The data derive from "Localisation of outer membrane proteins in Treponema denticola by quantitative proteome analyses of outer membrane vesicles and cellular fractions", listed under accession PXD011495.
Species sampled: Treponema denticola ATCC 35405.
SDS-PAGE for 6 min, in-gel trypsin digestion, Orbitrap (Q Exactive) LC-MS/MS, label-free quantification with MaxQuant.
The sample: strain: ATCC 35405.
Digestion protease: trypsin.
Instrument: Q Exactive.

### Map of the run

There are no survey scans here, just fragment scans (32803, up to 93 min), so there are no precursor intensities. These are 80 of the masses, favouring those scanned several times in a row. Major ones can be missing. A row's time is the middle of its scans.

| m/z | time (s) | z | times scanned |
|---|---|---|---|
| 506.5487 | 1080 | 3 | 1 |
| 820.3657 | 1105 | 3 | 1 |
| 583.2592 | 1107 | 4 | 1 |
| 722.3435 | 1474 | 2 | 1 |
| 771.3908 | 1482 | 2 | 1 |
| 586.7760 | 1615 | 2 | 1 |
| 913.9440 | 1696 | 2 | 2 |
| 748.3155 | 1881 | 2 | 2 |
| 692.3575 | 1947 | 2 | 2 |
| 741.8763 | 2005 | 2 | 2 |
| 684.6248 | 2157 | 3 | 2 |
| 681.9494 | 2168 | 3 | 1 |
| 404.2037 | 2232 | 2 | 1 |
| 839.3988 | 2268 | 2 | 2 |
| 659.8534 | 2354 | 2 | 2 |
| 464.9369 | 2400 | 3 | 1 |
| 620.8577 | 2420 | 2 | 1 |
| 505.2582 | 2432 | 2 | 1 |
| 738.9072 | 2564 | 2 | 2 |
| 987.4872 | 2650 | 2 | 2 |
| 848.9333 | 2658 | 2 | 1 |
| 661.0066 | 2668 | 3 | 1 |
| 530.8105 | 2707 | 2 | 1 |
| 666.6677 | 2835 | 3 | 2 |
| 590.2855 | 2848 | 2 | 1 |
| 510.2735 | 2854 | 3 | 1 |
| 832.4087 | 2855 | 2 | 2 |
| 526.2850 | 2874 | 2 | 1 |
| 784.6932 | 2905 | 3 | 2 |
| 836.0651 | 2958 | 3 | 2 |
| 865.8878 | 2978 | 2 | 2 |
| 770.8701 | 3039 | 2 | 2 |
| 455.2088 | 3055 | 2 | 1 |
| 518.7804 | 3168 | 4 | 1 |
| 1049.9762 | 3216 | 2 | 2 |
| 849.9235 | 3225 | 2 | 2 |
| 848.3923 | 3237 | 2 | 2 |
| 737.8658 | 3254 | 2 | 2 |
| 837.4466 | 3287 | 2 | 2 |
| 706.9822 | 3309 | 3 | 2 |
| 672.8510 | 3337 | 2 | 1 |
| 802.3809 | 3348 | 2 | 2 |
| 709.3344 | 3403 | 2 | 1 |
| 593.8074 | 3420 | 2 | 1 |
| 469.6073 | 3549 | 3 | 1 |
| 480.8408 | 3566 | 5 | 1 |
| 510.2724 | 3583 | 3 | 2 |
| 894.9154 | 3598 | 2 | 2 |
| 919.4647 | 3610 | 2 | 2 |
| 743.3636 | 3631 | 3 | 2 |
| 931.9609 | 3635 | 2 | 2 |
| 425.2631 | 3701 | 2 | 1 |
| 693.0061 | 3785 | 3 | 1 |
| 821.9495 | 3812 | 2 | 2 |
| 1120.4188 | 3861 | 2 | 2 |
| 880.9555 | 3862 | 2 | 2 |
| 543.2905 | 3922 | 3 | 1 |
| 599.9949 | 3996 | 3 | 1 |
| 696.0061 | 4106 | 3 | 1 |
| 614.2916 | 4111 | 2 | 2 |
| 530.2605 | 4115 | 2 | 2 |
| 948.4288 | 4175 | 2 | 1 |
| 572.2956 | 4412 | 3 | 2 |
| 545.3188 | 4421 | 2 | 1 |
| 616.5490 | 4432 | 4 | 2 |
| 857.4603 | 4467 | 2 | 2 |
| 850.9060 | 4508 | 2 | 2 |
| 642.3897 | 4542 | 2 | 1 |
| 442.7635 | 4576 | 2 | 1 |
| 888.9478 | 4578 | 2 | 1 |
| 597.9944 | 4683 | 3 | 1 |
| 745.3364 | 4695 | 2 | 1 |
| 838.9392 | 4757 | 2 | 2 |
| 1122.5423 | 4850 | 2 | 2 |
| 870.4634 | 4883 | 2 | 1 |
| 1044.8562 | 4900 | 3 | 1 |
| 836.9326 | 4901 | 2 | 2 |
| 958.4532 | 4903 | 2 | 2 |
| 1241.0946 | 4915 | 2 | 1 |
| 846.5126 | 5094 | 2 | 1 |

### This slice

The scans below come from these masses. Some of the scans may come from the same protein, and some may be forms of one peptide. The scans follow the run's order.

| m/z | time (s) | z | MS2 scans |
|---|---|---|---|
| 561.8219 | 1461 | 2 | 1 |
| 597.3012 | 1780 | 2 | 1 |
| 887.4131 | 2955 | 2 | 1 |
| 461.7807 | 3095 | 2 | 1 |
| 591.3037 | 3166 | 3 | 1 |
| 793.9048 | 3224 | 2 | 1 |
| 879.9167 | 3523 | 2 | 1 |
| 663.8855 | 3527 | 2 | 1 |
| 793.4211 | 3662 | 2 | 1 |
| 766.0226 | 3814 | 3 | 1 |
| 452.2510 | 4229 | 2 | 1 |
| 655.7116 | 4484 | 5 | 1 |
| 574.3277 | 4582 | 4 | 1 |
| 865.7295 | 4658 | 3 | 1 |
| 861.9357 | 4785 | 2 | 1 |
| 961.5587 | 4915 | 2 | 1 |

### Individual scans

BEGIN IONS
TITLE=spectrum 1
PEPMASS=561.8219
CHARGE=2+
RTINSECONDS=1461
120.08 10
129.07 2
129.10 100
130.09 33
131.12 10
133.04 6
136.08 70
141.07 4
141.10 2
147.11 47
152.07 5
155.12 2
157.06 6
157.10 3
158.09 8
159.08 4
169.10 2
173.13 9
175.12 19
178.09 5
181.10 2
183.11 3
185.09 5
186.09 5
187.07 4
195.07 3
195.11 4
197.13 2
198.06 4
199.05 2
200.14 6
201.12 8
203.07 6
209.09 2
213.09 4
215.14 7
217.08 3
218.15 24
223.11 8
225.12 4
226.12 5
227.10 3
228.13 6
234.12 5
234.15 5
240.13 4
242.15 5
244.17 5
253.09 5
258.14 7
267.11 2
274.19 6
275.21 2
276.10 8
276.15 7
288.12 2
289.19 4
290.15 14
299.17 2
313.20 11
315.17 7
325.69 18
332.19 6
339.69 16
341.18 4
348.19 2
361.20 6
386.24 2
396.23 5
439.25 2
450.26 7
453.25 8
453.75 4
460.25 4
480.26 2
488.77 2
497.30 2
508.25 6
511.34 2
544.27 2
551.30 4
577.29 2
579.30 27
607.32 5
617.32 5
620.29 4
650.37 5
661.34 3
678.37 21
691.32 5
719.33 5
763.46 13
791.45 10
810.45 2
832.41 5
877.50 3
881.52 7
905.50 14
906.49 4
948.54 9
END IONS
Sequence: GVRHEVLNAK, probability 99%
Protein: Protein translocase subunit SecA (secA, Q73LG6)
Fragment assignments: {"y1": 147.11, "y2": 218.15, "y3": 332.19, "y7": 810.45, "b2": 157.10, "b3": 313.20, "b4": 450.26, "b5": 579.30, "b5++": 290.15, "b6": 678.37, "b6++": 339.69, "b7": 791.45, "b7++": 396.23, "b8": 905.50, "b8++": 453.25, "b9++": 488.77, "y1-NH3": 130.09, "y2-H2O": 200.14, "y2-NH3": 201.12, "y3-NH3": 315.17, "y8-H2O": 948.54, "b6-NH3": 661.34, "b9-NH3++": 480.26, "a2": 129.10, "a5": 551.30, "a6": 650.37, "a7": 763.46, "a8": 877.50, "int. NA-CO": 158.09, "int. NA": 186.09, "int. LN": 228.13, "int. HE": 267.11, "int. LNA": 299.17}

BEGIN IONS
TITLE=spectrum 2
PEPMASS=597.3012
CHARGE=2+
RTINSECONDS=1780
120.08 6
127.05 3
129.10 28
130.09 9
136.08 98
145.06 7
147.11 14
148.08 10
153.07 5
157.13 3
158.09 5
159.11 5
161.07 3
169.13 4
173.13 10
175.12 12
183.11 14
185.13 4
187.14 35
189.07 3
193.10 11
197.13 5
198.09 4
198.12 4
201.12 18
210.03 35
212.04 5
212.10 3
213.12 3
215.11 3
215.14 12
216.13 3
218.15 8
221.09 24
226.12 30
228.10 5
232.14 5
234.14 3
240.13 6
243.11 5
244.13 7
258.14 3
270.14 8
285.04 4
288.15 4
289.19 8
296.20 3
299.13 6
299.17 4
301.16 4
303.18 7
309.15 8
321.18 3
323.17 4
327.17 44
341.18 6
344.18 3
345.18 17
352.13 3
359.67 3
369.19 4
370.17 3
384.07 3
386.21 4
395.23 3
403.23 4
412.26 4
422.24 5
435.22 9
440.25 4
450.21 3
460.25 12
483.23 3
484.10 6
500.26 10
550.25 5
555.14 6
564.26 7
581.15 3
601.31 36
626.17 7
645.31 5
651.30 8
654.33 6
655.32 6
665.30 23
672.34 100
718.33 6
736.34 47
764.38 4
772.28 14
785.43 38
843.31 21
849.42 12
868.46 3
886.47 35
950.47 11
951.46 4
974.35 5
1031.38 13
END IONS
Sequence: GSVTIATNM[Oxidation]AGR, probability 99%
Protein: Protein translocase subunit SecA (secA, Q73LG6)
Fragment assignments: {"y1": 175.12, "y2": 232.14, "y3": 303.18, "y4": 450.21, "y5": 564.26, "y6": 665.30, "y7": 736.34, "y8": 849.42, "y9": 950.47, "b2": 145.06, "b3": 244.13, "b4": 345.18, "y1-NH3": 158.09, "y2-NH3": 215.11, "y5-CH4SO": 500.26, "y6-CH4SO": 601.31, "y7-CH4SO": 672.34, "y7-H2O": 718.33, "y7-H2O++": 359.67, "y8-CH4SO": 785.43, "y9-CH4SO": 886.47, "b2-H2O": 127.05, "b3-H2O": 226.12, "b4-H2O": 327.17, "b5-H2O": 440.25, "a3": 216.13, "int. SVT-H2O": 270.14, "int. SVT": 288.15}

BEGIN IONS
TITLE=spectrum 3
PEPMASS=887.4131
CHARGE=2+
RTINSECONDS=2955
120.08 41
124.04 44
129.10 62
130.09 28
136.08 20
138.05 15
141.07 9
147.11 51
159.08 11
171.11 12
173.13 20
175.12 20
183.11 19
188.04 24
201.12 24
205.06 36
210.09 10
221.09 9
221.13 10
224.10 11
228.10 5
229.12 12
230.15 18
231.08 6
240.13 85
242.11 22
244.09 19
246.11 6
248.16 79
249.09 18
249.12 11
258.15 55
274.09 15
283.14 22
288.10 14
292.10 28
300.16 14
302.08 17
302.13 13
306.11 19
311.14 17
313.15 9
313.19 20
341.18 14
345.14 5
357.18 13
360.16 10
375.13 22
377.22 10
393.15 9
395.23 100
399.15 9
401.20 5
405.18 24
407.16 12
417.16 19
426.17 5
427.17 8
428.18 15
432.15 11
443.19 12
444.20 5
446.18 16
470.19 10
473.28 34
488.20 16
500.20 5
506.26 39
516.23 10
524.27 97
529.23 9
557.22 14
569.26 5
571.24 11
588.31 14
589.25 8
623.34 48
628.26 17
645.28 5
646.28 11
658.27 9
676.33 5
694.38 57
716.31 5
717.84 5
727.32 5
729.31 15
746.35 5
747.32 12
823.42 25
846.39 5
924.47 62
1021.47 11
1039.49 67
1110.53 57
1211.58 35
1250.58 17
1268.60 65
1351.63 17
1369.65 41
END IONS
Sequence: LSGM[Oxidation]TGTADTEAVEFTK, probability 99%
Protein: Protein translocase subunit SecA (secA, Q73LG6)
Fragment assignments: {"y1": 147.11, "y2": 248.16, "y3": 395.23, "y4": 524.27, "y5": 623.34, "y6": 694.38, "y7": 823.42, "y8": 924.47, "y9": 1039.49, "y10": 1110.53, "y11": 1211.58, "y12": 1268.60, "y13": 1369.65, "b2": 201.12, "b3": 258.15, "b4": 405.18, "y1-H2O": 129.10, "y1-NH3": 130.09, "y3-H2O": 377.22, "y4-H2O": 506.26, "y12-H2O": 1250.58, "y13-H2O": 1351.63, "y13-H2O++": 676.33, "b2-H2O": 183.11, "b3-H2O": 240.13, "b4-CH4SO": 341.18, "a2": 173.13, "a3": 230.15, "int. TG-H2O": 141.07, "int. TG": 159.08, "int. AV": 171.11, "int. GM[Oxidation]": 205.06, "int. M[Oxidation]T-CO": 221.09, "int. FT-CO": 221.13, "int. VE": 229.12, "int. M[Oxidation]T-H2O": 231.08, "int. M[Oxidation]T": 249.09, "int. FT": 249.12, "int. SGM[Oxidation]-H2O": 274.09, "int. GM[Oxidation]T-H2O": 288.10, "int. SGM[Oxidation]": 292.10, "int. EAV": 300.16, "int. TEA": 302.13, "int. GM[Oxidation]T": 306.11, "int. GTAD": 345.14, "int. SGM[Oxidation]T": 393.15, "int. TEAV": 401.20, "int. M[Oxidation]TGT": 407.16, "int. ADTE": 417.16, "Imm-F": 120.08}

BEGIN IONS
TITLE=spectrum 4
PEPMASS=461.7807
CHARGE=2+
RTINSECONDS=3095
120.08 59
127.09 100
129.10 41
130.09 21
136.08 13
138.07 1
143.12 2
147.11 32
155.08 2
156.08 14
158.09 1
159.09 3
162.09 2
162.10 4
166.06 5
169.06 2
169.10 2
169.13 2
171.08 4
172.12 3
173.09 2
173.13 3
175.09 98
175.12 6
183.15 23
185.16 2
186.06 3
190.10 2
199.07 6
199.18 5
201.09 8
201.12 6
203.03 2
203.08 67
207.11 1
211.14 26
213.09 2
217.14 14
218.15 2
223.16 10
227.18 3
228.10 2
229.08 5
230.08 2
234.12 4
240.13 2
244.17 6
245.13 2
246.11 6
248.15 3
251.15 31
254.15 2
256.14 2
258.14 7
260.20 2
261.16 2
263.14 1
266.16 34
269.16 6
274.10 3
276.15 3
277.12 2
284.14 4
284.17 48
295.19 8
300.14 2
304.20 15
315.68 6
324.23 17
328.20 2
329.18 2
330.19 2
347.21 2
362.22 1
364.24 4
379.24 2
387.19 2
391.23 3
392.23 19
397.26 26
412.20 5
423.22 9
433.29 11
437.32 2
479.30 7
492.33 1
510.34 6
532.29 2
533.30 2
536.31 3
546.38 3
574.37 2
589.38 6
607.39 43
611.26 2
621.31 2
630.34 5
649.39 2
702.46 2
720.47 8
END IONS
Sequence: AMLPILHK, probability 99%
Protein: Protein translocase subunit SecA (secA, Q73LG6)
Fragment assignments: {"y1": 147.11, "y2": 284.17, "y3": 397.26, "y4": 510.34, "y5": 607.39, "y5++": 304.20, "y6": 720.47, "b2": 203.08, "y1-H2O": 129.10, "y1-NH3": 130.09, "y2-H2O": 266.16, "y3-H2O": 379.24, "y4-H2O": 492.33, "a2": 175.09, "int. LPI": 324.23}

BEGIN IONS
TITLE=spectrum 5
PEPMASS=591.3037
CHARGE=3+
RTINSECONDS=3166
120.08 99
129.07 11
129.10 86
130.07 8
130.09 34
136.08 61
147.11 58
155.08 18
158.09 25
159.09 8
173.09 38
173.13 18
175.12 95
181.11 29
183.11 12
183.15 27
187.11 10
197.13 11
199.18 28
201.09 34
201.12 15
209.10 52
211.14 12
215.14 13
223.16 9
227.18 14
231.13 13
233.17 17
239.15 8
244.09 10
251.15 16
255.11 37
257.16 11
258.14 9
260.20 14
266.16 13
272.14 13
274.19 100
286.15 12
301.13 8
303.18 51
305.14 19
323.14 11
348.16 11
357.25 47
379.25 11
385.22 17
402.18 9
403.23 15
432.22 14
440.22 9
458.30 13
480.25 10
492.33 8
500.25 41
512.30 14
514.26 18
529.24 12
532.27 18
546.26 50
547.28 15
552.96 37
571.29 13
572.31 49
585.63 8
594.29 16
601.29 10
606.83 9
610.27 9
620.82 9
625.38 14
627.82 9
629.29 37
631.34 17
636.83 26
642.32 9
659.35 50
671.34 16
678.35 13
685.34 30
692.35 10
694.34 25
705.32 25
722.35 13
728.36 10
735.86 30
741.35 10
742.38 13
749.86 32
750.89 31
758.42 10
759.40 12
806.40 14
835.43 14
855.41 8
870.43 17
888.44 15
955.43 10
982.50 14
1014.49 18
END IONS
Sequence: KHLLEYDDVLNEQR, probability 99%
Protein: Protein translocase subunit SecA (secA, Q73LG6)
Fragment assignments: {"y1": 175.12, "y2": 303.18, "y3": 432.22, "y4": 546.26, "y5": 659.35, "y6": 758.42, "b2": 266.16, "b3": 379.25, "b4": 492.33, "b8": 1014.49, "y1-NH3": 158.09, "y2-NH3": 286.15, "y4-NH3": 529.24, "y5-NH3": 642.32, "precursor-NH3+++": 585.63, "Imm-Y": 136.08}

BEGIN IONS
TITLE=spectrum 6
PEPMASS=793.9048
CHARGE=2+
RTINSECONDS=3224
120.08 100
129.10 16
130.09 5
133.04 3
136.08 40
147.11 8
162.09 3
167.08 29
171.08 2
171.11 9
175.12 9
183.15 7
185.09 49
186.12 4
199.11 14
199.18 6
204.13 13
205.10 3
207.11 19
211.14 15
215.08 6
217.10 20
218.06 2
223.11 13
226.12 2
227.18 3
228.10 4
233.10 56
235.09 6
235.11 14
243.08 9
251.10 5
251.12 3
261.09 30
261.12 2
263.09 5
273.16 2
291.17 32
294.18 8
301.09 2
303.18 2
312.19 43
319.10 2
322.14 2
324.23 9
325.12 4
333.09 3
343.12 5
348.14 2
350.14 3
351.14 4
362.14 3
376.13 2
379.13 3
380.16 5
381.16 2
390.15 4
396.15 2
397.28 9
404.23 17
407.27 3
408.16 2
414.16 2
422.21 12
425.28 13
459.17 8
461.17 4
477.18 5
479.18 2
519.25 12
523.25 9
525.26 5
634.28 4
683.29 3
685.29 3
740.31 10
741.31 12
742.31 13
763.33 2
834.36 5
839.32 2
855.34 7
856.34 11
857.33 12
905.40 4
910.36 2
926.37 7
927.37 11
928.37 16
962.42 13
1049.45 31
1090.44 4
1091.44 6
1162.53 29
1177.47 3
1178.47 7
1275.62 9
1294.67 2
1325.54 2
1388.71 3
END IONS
Sequence: TPLIISGAAEDDTQR, probability 99%
Protein: Protein translocase subunit SecA (secA, Q73LG6)
Fragment assignments: {"y1": 175.12, "y2": 303.18, "y3": 404.23, "y4": 519.25, "y5": 634.28, "y6": 763.33, "y7": 834.36, "y8": 905.40, "y9": 962.42, "y10": 1049.45, "y11": 1162.53, "y12": 1275.62, "y13": 1388.71, "b2": 199.11, "b3": 312.19, "b4": 425.28, "b3-H2O": 294.18, "b4-H2O": 407.27, "a2": 171.11, "a4": 397.28, "int. PLI": 324.23}
Apparently also in the isolation window: EMFSYADGC[Carbamidomethyl]TMSGK [z=2] - y1 147.11, y2 204.13, b2 261.09, y3 291.17, b3 408.16, y4 422.21, y5 523.25, y6 683.29, y7 740.31, y8 855.34, y9 926.37

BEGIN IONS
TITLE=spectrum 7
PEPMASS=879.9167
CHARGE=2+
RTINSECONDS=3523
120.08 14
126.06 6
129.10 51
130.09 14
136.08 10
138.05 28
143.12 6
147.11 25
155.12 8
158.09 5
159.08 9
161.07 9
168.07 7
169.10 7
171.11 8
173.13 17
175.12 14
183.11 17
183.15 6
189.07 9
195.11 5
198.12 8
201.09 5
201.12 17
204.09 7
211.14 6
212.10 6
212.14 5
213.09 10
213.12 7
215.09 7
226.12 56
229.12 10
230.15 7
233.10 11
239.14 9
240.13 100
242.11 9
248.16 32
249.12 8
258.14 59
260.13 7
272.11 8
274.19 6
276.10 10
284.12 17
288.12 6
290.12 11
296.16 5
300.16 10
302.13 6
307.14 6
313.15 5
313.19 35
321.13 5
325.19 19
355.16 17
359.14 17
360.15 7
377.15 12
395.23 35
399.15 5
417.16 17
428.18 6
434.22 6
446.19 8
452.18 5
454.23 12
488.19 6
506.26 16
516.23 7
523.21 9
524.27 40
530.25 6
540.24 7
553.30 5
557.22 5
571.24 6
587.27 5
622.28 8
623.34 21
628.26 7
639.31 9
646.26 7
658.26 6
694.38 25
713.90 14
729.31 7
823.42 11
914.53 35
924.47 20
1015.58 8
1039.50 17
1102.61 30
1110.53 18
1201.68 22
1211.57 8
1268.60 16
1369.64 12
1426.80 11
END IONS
Sequence: LSGMTGTADTEAVEFTK selected as M+1, probability 99%
Protein: Protein translocase subunit SecA (secA, Q73LG6)
Fragment assignments: {"y1": 147.11, "y2": 248.16, "y3": 395.23, "y4": 524.27, "y5": 623.34, "y6": 694.38, "y7": 823.42, "y8": 924.47, "y9": 1039.50, "y10": 1110.53, "y11": 1211.57, "y12": 1268.60, "y13": 1369.64, "b2": 201.12, "b3": 258.14, "y1-H2O": 129.10, "y1-NH3": 130.09, "y4-H2O": 506.26, "b2-H2O": 183.11, "b3-H2O": 240.13, "a2": 173.13, "a3": 230.15, "int. AV-CO": 143.12, "int. TG": 159.08, "int. GM-CO": 161.07, "int. AV": 171.11, "int. GM": 189.07, "int. EA": 201.09, "int. MT-H2O": 215.09, "int. VE": 229.12, "int. MT": 233.10, "int. TGT-H2O": 242.11, "int. FT": 249.12, "int. TGT": 260.13, "int. GMT-H2O": 272.11, "int. SGM": 276.10, "int. TEA-H2O": 284.12, "int. TAD": 288.12, "int. GMT": 290.12, "int. EAV": 300.16, "int. TEA": 302.13, "int. SGMT": 377.15, "int. ADTE": 417.16, "Imm-F": 120.08}

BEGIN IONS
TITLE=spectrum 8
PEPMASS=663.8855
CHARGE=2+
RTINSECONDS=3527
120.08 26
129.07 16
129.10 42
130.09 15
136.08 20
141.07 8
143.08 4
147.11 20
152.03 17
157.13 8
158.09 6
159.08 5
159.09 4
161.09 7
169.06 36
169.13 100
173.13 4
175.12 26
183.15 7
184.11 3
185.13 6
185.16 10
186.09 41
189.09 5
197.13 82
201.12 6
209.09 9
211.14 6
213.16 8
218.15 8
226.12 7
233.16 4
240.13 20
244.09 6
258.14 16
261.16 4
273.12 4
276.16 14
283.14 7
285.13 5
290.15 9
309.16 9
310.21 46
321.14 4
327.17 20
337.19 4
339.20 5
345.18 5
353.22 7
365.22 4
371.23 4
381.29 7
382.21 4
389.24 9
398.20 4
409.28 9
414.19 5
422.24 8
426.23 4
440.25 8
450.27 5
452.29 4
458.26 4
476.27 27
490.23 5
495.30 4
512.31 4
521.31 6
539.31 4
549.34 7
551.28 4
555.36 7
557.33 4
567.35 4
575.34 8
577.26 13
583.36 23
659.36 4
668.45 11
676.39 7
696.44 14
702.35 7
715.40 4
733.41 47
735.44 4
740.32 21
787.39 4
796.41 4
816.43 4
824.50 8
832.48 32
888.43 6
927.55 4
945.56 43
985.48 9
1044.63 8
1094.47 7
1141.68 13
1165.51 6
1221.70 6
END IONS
Sequence: GQPVLVGTVSIEK, probability 99%
Protein: Protein translocase subunit SecA (secA, Q73LG6)
Fragment assignments: {"y1": 147.11, "y2": 276.16, "y3": 389.24, "y4": 476.27, "y5": 575.34, "y6": 676.39, "y7": 733.41, "y8": 832.48, "y9": 945.56, "y10": 1044.63, "y11": 1141.68, "b2": 186.09, "b3": 283.14, "b4": 382.21, "b5": 495.30, "y1-H2O": 129.10, "y1-NH3": 130.09, "y2-H2O": 258.14, "y3-H2O": 371.23, "y4-H2O": 458.26, "y5-H2O": 557.33, "y6-NH3": 659.36, "y7-H2O": 715.40, "y9-H2O": 927.55, "b2-NH3": 169.06, "a2": 158.09, "int. PVL": 310.21, "int. GTVS": 345.18, "int. PVLV": 409.28, "int. PVLVGT": 567.35}

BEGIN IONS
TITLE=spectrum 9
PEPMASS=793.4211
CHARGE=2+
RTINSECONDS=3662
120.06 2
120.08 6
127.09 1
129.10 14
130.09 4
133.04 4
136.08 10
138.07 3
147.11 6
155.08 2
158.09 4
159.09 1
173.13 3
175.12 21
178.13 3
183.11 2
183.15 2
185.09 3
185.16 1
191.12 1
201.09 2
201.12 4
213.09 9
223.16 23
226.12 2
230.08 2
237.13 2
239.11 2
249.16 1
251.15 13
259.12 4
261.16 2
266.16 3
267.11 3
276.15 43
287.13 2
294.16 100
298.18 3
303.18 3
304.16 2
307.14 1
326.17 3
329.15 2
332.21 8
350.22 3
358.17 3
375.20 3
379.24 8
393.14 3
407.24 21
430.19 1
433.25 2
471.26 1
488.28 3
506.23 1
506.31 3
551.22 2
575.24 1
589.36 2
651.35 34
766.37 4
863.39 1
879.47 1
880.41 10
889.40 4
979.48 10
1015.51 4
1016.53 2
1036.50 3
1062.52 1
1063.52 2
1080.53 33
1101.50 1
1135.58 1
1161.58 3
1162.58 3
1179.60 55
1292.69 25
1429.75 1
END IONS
Sequence: GVHIVTVNDYLAER, probability 99%
Protein: Protein translocase subunit SecA (secA, Q73LG6)
Fragment assignments: {"y1": 175.12, "y2": 304.16, "y3": 375.20, "y4": 488.28, "y5": 651.35, "y6": 766.37, "y7": 880.41, "y8": 979.48, "y9": 1080.53, "y10": 1179.60, "y11": 1292.69, "y12": 1429.75, "b3": 294.16, "b4": 407.24, "b5": 506.31, "y1-NH3": 158.09, "y2-NH3": 287.13, "y3-NH3": 358.17, "y4-NH3": 471.26, "y7-NH3": 863.39, "y9-H2O": 1062.52, "y9-NH3": 1063.52, "y10-H2O": 1161.58, "y10-NH3": 1162.58, "b3-H2O": 276.15, "a2": 129.10, "a3": 266.16, "a4": 379.24, "int. VT-CO": 173.13, "int. VT-H2O": 183.11, "int. AE": 201.09, "int. VT": 201.12, "int. HI-CO": 223.16, "int. ND": 230.08, "int. VH": 237.13, "int. HI": 251.15, "int. VND": 329.15, "int. VHI": 350.22, "int. NDY": 393.14, "int. TVND": 430.19, "Imm-Y": 136.08}

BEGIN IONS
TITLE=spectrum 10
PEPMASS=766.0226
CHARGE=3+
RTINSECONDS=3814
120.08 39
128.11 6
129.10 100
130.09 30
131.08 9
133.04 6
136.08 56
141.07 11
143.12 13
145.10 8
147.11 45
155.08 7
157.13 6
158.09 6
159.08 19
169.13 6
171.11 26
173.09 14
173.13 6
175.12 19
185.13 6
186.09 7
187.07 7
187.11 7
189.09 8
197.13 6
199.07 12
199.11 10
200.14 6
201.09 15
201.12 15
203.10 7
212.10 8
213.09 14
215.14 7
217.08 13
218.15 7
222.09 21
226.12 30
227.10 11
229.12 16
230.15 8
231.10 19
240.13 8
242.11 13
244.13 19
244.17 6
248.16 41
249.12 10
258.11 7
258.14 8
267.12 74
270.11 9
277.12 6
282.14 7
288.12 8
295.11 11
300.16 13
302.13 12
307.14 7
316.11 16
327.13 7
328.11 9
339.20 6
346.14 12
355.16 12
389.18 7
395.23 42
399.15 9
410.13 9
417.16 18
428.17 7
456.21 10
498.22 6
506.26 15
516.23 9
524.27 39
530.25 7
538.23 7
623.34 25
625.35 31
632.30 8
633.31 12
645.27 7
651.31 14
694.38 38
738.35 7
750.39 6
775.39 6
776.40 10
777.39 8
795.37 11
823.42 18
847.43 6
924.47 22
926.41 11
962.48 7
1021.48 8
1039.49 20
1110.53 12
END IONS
Sequence: MYDKLSGMTGTADTEAVEFTK selected as M+1, probability 99%
Protein: Protein translocase subunit SecA (secA, Q73LG6)
Fragment assignments: {"y1": 147.11, "y2": 248.16, "y3": 395.23, "y4": 524.27, "y5": 623.34, "y6": 694.38, "y7": 823.42, "y8": 924.47, "y9": 1039.49, "y10": 1110.53, "b2": 295.11, "b3": 410.13, "b4": 538.23, "b5": 651.31, "b6": 738.35, "b7": 795.37, "b8": 926.41, "y1-H2O": 129.10, "y1-NH3": 130.09, "y2-H2O": 230.15, "y4-H2O": 506.26, "y9-H2O": 1021.48, "b5-H2O": 633.31, "b7-H2O++": 389.18, "a2": 267.12, "int. TG-CO": 131.08, "int. TG-H2O": 141.07, "int. AV-CO": 143.12, "int. TA-CO": 145.10, "int. TA-H2O": 155.08, "int. TG": 159.08, "int. AV": 171.11, "int. TA": 173.09, "int. LS-CO": 173.13, "int. AD": 187.07, "int. DT-CO": 189.09, "int. DT-H2O": 199.07, "int. EA": 201.09, "int. LS": 201.12, "int. TE-CO": 203.10, "int. TE-H2O": 213.09, "int. DT": 217.08, "int. VE": 229.12, "int. TE": 231.10, "int. LSG-H2O": 240.13, "int. DK": 244.13, "int. FT": 249.12, "int. LSG": 258.14, "int. TAD-H2O": 270.11, "int. EF": 277.12, "int. EAV-H2O": 282.14, "int. TAD": 288.12, "int. EAV": 300.16, "int. TEA": 302.13, "int. ADTE": 417.16, "Imm-F": 120.08, "Imm-Y": 136.08}

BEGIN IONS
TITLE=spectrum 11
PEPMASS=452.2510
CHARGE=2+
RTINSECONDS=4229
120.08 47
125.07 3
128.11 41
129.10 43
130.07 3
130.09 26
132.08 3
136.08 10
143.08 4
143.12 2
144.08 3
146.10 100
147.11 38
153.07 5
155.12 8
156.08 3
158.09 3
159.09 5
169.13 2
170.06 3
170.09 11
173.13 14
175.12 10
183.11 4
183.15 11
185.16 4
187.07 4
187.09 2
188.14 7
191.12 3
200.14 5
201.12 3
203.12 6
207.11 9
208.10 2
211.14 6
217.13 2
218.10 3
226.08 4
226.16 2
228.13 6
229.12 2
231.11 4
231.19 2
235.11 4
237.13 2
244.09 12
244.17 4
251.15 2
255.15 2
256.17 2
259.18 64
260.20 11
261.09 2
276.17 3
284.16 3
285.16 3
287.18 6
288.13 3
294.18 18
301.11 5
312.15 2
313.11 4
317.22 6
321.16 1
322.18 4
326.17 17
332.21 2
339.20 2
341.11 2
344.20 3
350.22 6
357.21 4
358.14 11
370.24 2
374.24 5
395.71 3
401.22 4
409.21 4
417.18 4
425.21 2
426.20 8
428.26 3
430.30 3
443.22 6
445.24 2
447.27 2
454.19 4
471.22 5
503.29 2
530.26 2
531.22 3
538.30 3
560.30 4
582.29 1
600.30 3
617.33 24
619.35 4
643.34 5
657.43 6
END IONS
Sequence: [Delta:H(2)C(2)]-LFGGENLK, probability 85%
Protein: Protein translocase subunit SecA (secA, Q73LG6)
Fragment assignments: {"y1": 147.11, "y2": 260.20, "y3": 374.24, "y6": 617.33, "b2": 287.18, "b3": 344.20, "b4": 401.22, "b5": 530.26, "y1-H2O": 129.10, "y1-NH3": 130.09, "y3-NH3": 357.21, "y6-NH3": 600.30, "a2": 259.18, "int. GGE-H2O": 226.08, "int. GGE": 244.09, "int. GEN": 301.11, "int. GGEN": 358.14, "Imm-F": 120.08}

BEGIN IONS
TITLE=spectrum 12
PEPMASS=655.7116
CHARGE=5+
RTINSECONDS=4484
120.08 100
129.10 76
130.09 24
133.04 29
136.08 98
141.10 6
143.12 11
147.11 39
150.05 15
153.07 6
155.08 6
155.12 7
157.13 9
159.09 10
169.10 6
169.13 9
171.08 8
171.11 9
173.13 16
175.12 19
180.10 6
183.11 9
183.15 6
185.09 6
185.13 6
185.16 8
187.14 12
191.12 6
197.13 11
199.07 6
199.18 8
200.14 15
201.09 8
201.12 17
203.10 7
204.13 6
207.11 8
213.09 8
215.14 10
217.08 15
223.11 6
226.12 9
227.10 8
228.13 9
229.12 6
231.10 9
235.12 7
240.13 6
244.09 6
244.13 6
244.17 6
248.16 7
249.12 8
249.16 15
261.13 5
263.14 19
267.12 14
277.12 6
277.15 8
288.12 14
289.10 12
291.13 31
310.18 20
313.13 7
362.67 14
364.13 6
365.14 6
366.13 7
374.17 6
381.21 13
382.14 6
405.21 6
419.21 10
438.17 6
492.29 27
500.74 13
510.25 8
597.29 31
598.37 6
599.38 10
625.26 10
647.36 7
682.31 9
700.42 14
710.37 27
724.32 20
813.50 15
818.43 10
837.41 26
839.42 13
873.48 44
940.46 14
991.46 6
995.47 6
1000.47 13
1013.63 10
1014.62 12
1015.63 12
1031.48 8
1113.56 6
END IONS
Sequence: KDEHDVIYLNENDKFEALC[Carbamidomethyl]TEISEAYK selected as M+1, probability 95%
Protein: Protein translocase subunit SecA (secA, Q73LG6)
Fragment assignments: {"y1": 147.11, "y2": 310.18, "y3": 381.21, "y5": 597.29, "y6": 710.37, "y7": 839.42, "y8": 940.46, "b2": 244.13, "b5": 625.26, "b5++": 313.13, "b6": 724.32, "b6++": 362.67, "b7": 837.41, "b7++": 419.21, "b8": 1000.47, "b8++": 500.74, "b9": 1113.56, "b16++": 995.47, "y1-H2O": 129.10, "y1-NH3": 130.09, "b2-H2O": 226.12, "b2-NH3": 227.10, "int. SEA": 288.12, "int. KFE": 405.21, "Imm-F": 120.08, "Imm-C(cam)": 133.04, "Imm-Y": 136.08}

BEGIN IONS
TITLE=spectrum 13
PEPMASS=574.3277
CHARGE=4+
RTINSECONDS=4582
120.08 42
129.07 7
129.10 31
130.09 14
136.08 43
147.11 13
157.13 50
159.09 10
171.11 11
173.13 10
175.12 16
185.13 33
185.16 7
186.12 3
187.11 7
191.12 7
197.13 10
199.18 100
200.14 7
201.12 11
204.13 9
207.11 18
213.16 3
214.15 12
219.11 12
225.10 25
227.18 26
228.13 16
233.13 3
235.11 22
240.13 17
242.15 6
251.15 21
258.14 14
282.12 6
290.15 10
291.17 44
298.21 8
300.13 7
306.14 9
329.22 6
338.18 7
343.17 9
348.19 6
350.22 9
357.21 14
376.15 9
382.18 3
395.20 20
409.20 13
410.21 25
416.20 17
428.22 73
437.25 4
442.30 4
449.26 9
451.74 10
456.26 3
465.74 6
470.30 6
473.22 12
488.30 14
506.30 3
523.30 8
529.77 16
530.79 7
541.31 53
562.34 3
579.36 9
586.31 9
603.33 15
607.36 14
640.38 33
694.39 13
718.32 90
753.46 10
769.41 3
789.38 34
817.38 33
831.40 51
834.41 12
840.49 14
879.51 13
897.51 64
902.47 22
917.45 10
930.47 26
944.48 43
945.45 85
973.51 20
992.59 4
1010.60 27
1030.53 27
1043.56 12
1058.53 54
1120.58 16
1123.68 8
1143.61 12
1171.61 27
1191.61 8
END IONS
Sequence: ILGERPYDVQILGSLVLHSGK, probability 99%
Protein: Protein translocase subunit SecA (secA, Q73LG6)
Fragment assignments: {"y1": 147.11, "y2": 204.13, "y3": 291.17, "y4": 428.22, "y5": 541.31, "y6": 640.38, "y7": 753.46, "y8": 840.49, "y9": 897.51, "y9++": 449.26, "y10": 1010.60, "y11": 1123.68, "y11++": 562.34, "b2": 227.18, "b8": 944.48, "b9": 1043.56, "b10": 1171.61, "b10++": 586.31, "y1-H2O": 129.10, "y1-NH3": 130.09, "y2-H2O": 186.12, "y2-NH3": 187.11, "y4-H2O": 410.21, "y5-H2O": 523.30, "y9-H2O": 879.51, "y10-H2O": 992.59, "a2": 199.18, "a10": 1143.61, "int. LGS-H2O": 240.13, "int. LGS": 258.14, "int. HSG": 282.12, "int. LHS": 338.18, "int. GER": 343.17, "int. VLH": 350.22, "int. GSLV": 357.21, "int. PYD": 376.15, "int. VLHS": 437.25, "int. LGER": 456.26, "Imm-Y": 136.08}

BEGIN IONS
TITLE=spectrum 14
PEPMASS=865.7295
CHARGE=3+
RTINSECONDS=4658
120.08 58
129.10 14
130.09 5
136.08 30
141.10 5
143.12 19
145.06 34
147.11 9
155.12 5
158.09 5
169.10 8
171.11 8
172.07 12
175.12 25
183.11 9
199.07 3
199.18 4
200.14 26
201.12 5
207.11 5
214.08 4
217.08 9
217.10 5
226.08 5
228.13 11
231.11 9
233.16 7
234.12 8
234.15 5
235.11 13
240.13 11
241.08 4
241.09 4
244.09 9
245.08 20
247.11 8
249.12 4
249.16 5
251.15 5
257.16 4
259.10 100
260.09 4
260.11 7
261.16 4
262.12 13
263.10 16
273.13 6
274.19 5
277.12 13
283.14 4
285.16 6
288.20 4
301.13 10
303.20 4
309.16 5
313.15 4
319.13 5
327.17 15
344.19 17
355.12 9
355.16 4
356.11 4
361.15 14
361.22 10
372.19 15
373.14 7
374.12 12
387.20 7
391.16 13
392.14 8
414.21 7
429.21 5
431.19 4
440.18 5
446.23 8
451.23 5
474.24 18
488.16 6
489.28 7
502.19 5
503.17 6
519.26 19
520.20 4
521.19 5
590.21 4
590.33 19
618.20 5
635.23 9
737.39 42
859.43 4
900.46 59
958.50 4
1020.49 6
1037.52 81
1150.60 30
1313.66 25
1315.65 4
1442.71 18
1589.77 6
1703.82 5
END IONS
Sequence: SGNLFDEENFEYIHYFTQSVR, probability 99%
Protein: Protein translocase subunit SecA (secA, Q73LG6)
Fragment assignments: {"y1": 175.12, "y2": 274.19, "y3": 361.22, "y4": 489.28, "y5": 590.33, "y6": 737.39, "y7": 900.46, "y8": 1037.52, "y9": 1150.60, "y10": 1313.66, "y11": 1442.71, "y12": 1589.77, "y13": 1703.82, "b2": 145.06, "b3": 259.10, "b4": 372.19, "b5": 519.26, "y1-NH3": 158.09, "y2-NH3": 257.16, "y3-NH3": 344.19, "y8-NH3": 1020.49, "b3-H2O": 241.09, "b4-NH3": 355.16, "a3": 231.11, "int. GN": 172.07, "int. NL-CO": 200.14, "int. DE-CO": 217.08, "int. EN-H2O": 226.08, "int. NL": 228.13, "int. LF-CO": 233.16, "int. NF-CO": 234.12, "int. FD-CO": 235.11, "int. EN": 244.09, "int. DE": 245.08, "int. FT": 249.12, "int. IH": 251.15, "int. LF": 261.16, "int. NF": 262.12, "int. FD": 263.10, "int. HY-CO": 273.13, "int. FE": 277.12, "int. GNL": 285.16, "int. HY": 301.13, "int. DEE-H2O": 356.11, "int. DEE": 374.12, "int. ENF": 391.16, "int. FDE": 392.14, "int. YIH": 414.21, "int. FEY": 440.18, "int. DEEN": 488.16, "int. FDEE": 521.19, "Imm-F": 120.08, "Imm-Y": 136.08}

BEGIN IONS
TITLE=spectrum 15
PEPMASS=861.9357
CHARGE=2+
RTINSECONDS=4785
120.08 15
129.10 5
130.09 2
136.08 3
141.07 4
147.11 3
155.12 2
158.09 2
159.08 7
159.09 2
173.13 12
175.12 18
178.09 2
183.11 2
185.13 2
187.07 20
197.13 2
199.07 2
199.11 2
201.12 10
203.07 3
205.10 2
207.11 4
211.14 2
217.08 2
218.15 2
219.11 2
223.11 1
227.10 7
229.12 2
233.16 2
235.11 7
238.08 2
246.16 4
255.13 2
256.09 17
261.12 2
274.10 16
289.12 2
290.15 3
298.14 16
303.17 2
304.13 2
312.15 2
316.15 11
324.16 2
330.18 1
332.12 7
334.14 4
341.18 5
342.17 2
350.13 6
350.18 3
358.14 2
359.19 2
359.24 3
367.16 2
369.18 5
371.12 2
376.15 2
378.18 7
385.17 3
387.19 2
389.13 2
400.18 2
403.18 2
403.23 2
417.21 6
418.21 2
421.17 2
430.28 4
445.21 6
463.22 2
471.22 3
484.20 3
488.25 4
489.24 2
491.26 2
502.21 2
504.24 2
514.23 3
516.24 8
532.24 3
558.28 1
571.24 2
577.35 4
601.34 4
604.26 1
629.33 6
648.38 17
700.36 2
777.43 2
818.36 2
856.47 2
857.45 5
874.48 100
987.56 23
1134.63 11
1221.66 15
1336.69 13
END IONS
Sequence: GESLDSFIPEAFALAR, probability 99%
Protein: Protein translocase subunit SecA (secA, Q73LG6)
Fragment assignments: {"y1": 175.12, "y2": 246.16, "y3": 359.24, "y4": 430.28, "y5": 577.35, "y6": 648.38, "y7": 777.43, "y8": 874.48, "y9": 987.56, "y10": 1134.63, "y11": 1221.66, "y12": 1336.69, "b2": 187.07, "b3": 274.10, "b5": 502.21, "y1-NH3": 158.09, "y8-H2O": 856.47, "y8-NH3": 857.45, "b3-H2O": 256.09, "b4-H2O": 369.18, "b5-H2O": 484.20, "b6-H2O": 571.24, "a2": 159.08, "int. SL-CO": 173.13, "int. SL-H2O": 183.11, "int. AL": 185.13, "int. ES-H2O": 199.07, "int. PE-CO": 199.11, "int. SL": 201.12, "int. DS": 203.07, "int. SF-CO": 207.11, "int. IP": 211.14, "int. ES": 217.08, "int. AF": 219.11, "int. PE": 227.10, "int. LD": 229.12, "int. SF": 235.11, "int. AFA": 290.15, "int. PEA": 298.14, "int. SLD": 316.15, "int. DSF-H2O": 332.12, "int. DSF": 350.13, "int. AFAL": 403.23, "int. PEAF": 445.21, "int. LDSF": 463.22, "int. PEAFA": 516.24, "int. PEAFAL": 629.33, "Imm-F": 120.08}

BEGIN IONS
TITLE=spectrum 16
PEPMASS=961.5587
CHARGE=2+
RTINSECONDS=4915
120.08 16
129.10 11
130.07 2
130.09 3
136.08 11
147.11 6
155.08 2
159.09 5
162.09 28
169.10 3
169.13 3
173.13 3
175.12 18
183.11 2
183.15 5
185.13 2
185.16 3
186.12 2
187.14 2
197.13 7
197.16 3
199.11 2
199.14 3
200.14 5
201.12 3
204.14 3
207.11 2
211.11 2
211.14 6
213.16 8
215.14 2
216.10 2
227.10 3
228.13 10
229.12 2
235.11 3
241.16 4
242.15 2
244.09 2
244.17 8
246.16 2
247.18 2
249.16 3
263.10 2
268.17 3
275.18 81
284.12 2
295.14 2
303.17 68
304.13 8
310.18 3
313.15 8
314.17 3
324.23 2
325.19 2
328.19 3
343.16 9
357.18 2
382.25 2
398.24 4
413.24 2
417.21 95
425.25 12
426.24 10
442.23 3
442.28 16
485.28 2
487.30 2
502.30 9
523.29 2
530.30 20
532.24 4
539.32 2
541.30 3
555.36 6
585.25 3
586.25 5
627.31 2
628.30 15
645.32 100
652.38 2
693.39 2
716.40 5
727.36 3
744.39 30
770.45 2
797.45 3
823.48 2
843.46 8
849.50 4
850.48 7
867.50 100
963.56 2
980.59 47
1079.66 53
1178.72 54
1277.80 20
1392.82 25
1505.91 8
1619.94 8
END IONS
Sequence: [Delta:H(2)C(2)]-IYNLDVVVIPTNLPVAR, probability 90%
Protein: Protein translocase subunit SecA (secA, Q73LG6)
Fragment assignments: {"y1": 175.12, "y2": 246.16, "y4": 442.28, "y5": 555.36, "y7": 770.45, "y8": 867.50, "y9": 980.59, "y10": 1079.66, "y11": 1178.72, "y12": 1277.80, "y13": 1392.82, "y14": 1505.91, "y15": 1619.94, "b2": 303.17, "b3": 417.21, "b4": 530.30, "b5": 645.32, "b6": 744.39, "b7": 843.46, "y4-NH3": 425.25, "y6-NH3": 652.38, "y8-H2O": 849.50, "y8-NH3": 850.48, "y9-NH3": 963.56, "b5-H2O": 627.31, "b5-NH3": 628.30, "b6-NH3": 727.36, "a2": 275.18, "a4": 502.30, "a6": 716.40, "int. PV-CO": 169.13, "int. IP-CO": 183.15, "int. VI-CO": 185.16, "int. PV": 197.13, "int. PT": 199.11, "int. VV": 199.14, "int. NL-CO": 200.14, "int. LD-CO": 201.12, "int. IP": 211.14, "int. VI": 213.16, "int. TN": 216.10, "int. NL": 228.13, "int. LD": 229.12, "int. PVA": 268.17, "int. PTN-H2O": 295.14, "int. PTN": 313.15, "int. DVV": 314.17, "int. NLP": 325.19, "int. LDV": 328.19, "int. NLD": 343.16, "int. DVVV": 413.24, "int. IPTN": 426.24, "int. NLDV": 442.23, "int. PTNLP": 523.29, "Imm-Y": 136.08}

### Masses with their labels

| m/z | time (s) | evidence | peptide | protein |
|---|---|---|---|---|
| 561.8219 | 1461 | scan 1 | GVRHEVLNAK | secA |
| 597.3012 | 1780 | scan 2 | GSVTIATNM[Oxidation]AGR | secA |
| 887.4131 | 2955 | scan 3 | LSGM[Oxidation]TGTADTEAVEFTK | secA |
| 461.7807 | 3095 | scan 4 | AMLPILHK | secA |
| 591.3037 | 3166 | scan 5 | KHLLEYDDVLNEQR | secA |
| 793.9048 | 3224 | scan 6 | TPLIISGAAEDDTQR | secA |
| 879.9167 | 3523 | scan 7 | LSGMTGTADTEAVEFTK selected as M+1 | secA |
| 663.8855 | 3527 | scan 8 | GQPVLVGTVSIEK | secA |
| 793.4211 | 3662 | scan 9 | GVHIVTVNDYLAER | secA |
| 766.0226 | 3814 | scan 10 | MYDKLSGMTGTADTEAVEFTK selected as M+1 | secA |
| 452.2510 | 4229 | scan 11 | [Delta:H(2)C(2)]-LFGGENLK | secA |
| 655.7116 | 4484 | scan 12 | KDEHDVIYLNENDKFEALC[Carbamidomethyl]TEISEAYK selected as M+1 | secA |
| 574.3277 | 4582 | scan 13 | ILGERPYDVQILGSLVLHSGK | secA |
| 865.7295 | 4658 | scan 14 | SGNLFDEENFEYIHYFTQSVR | secA |
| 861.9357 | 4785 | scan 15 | GESLDSFIPEAFALAR | secA |
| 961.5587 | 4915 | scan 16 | [Delta:H(2)C(2)]-IYNLDVVVIPTNLPVAR | secA |

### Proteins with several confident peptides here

- Scans 1, 2, 3, 4, 5, 6, 7, 8, 9, 10, 11, 12, 13, 14, 15 and 16: 15 peptides of Protein translocase subunit SecA (secA, Q73LG6). These scans cover residues 20-27, 57-72, 78-98, 125-138, 221-235, 302-322, 390-454, 456-468, 480-489, 505-516, 610-617 and 656-669 of its 922 residues.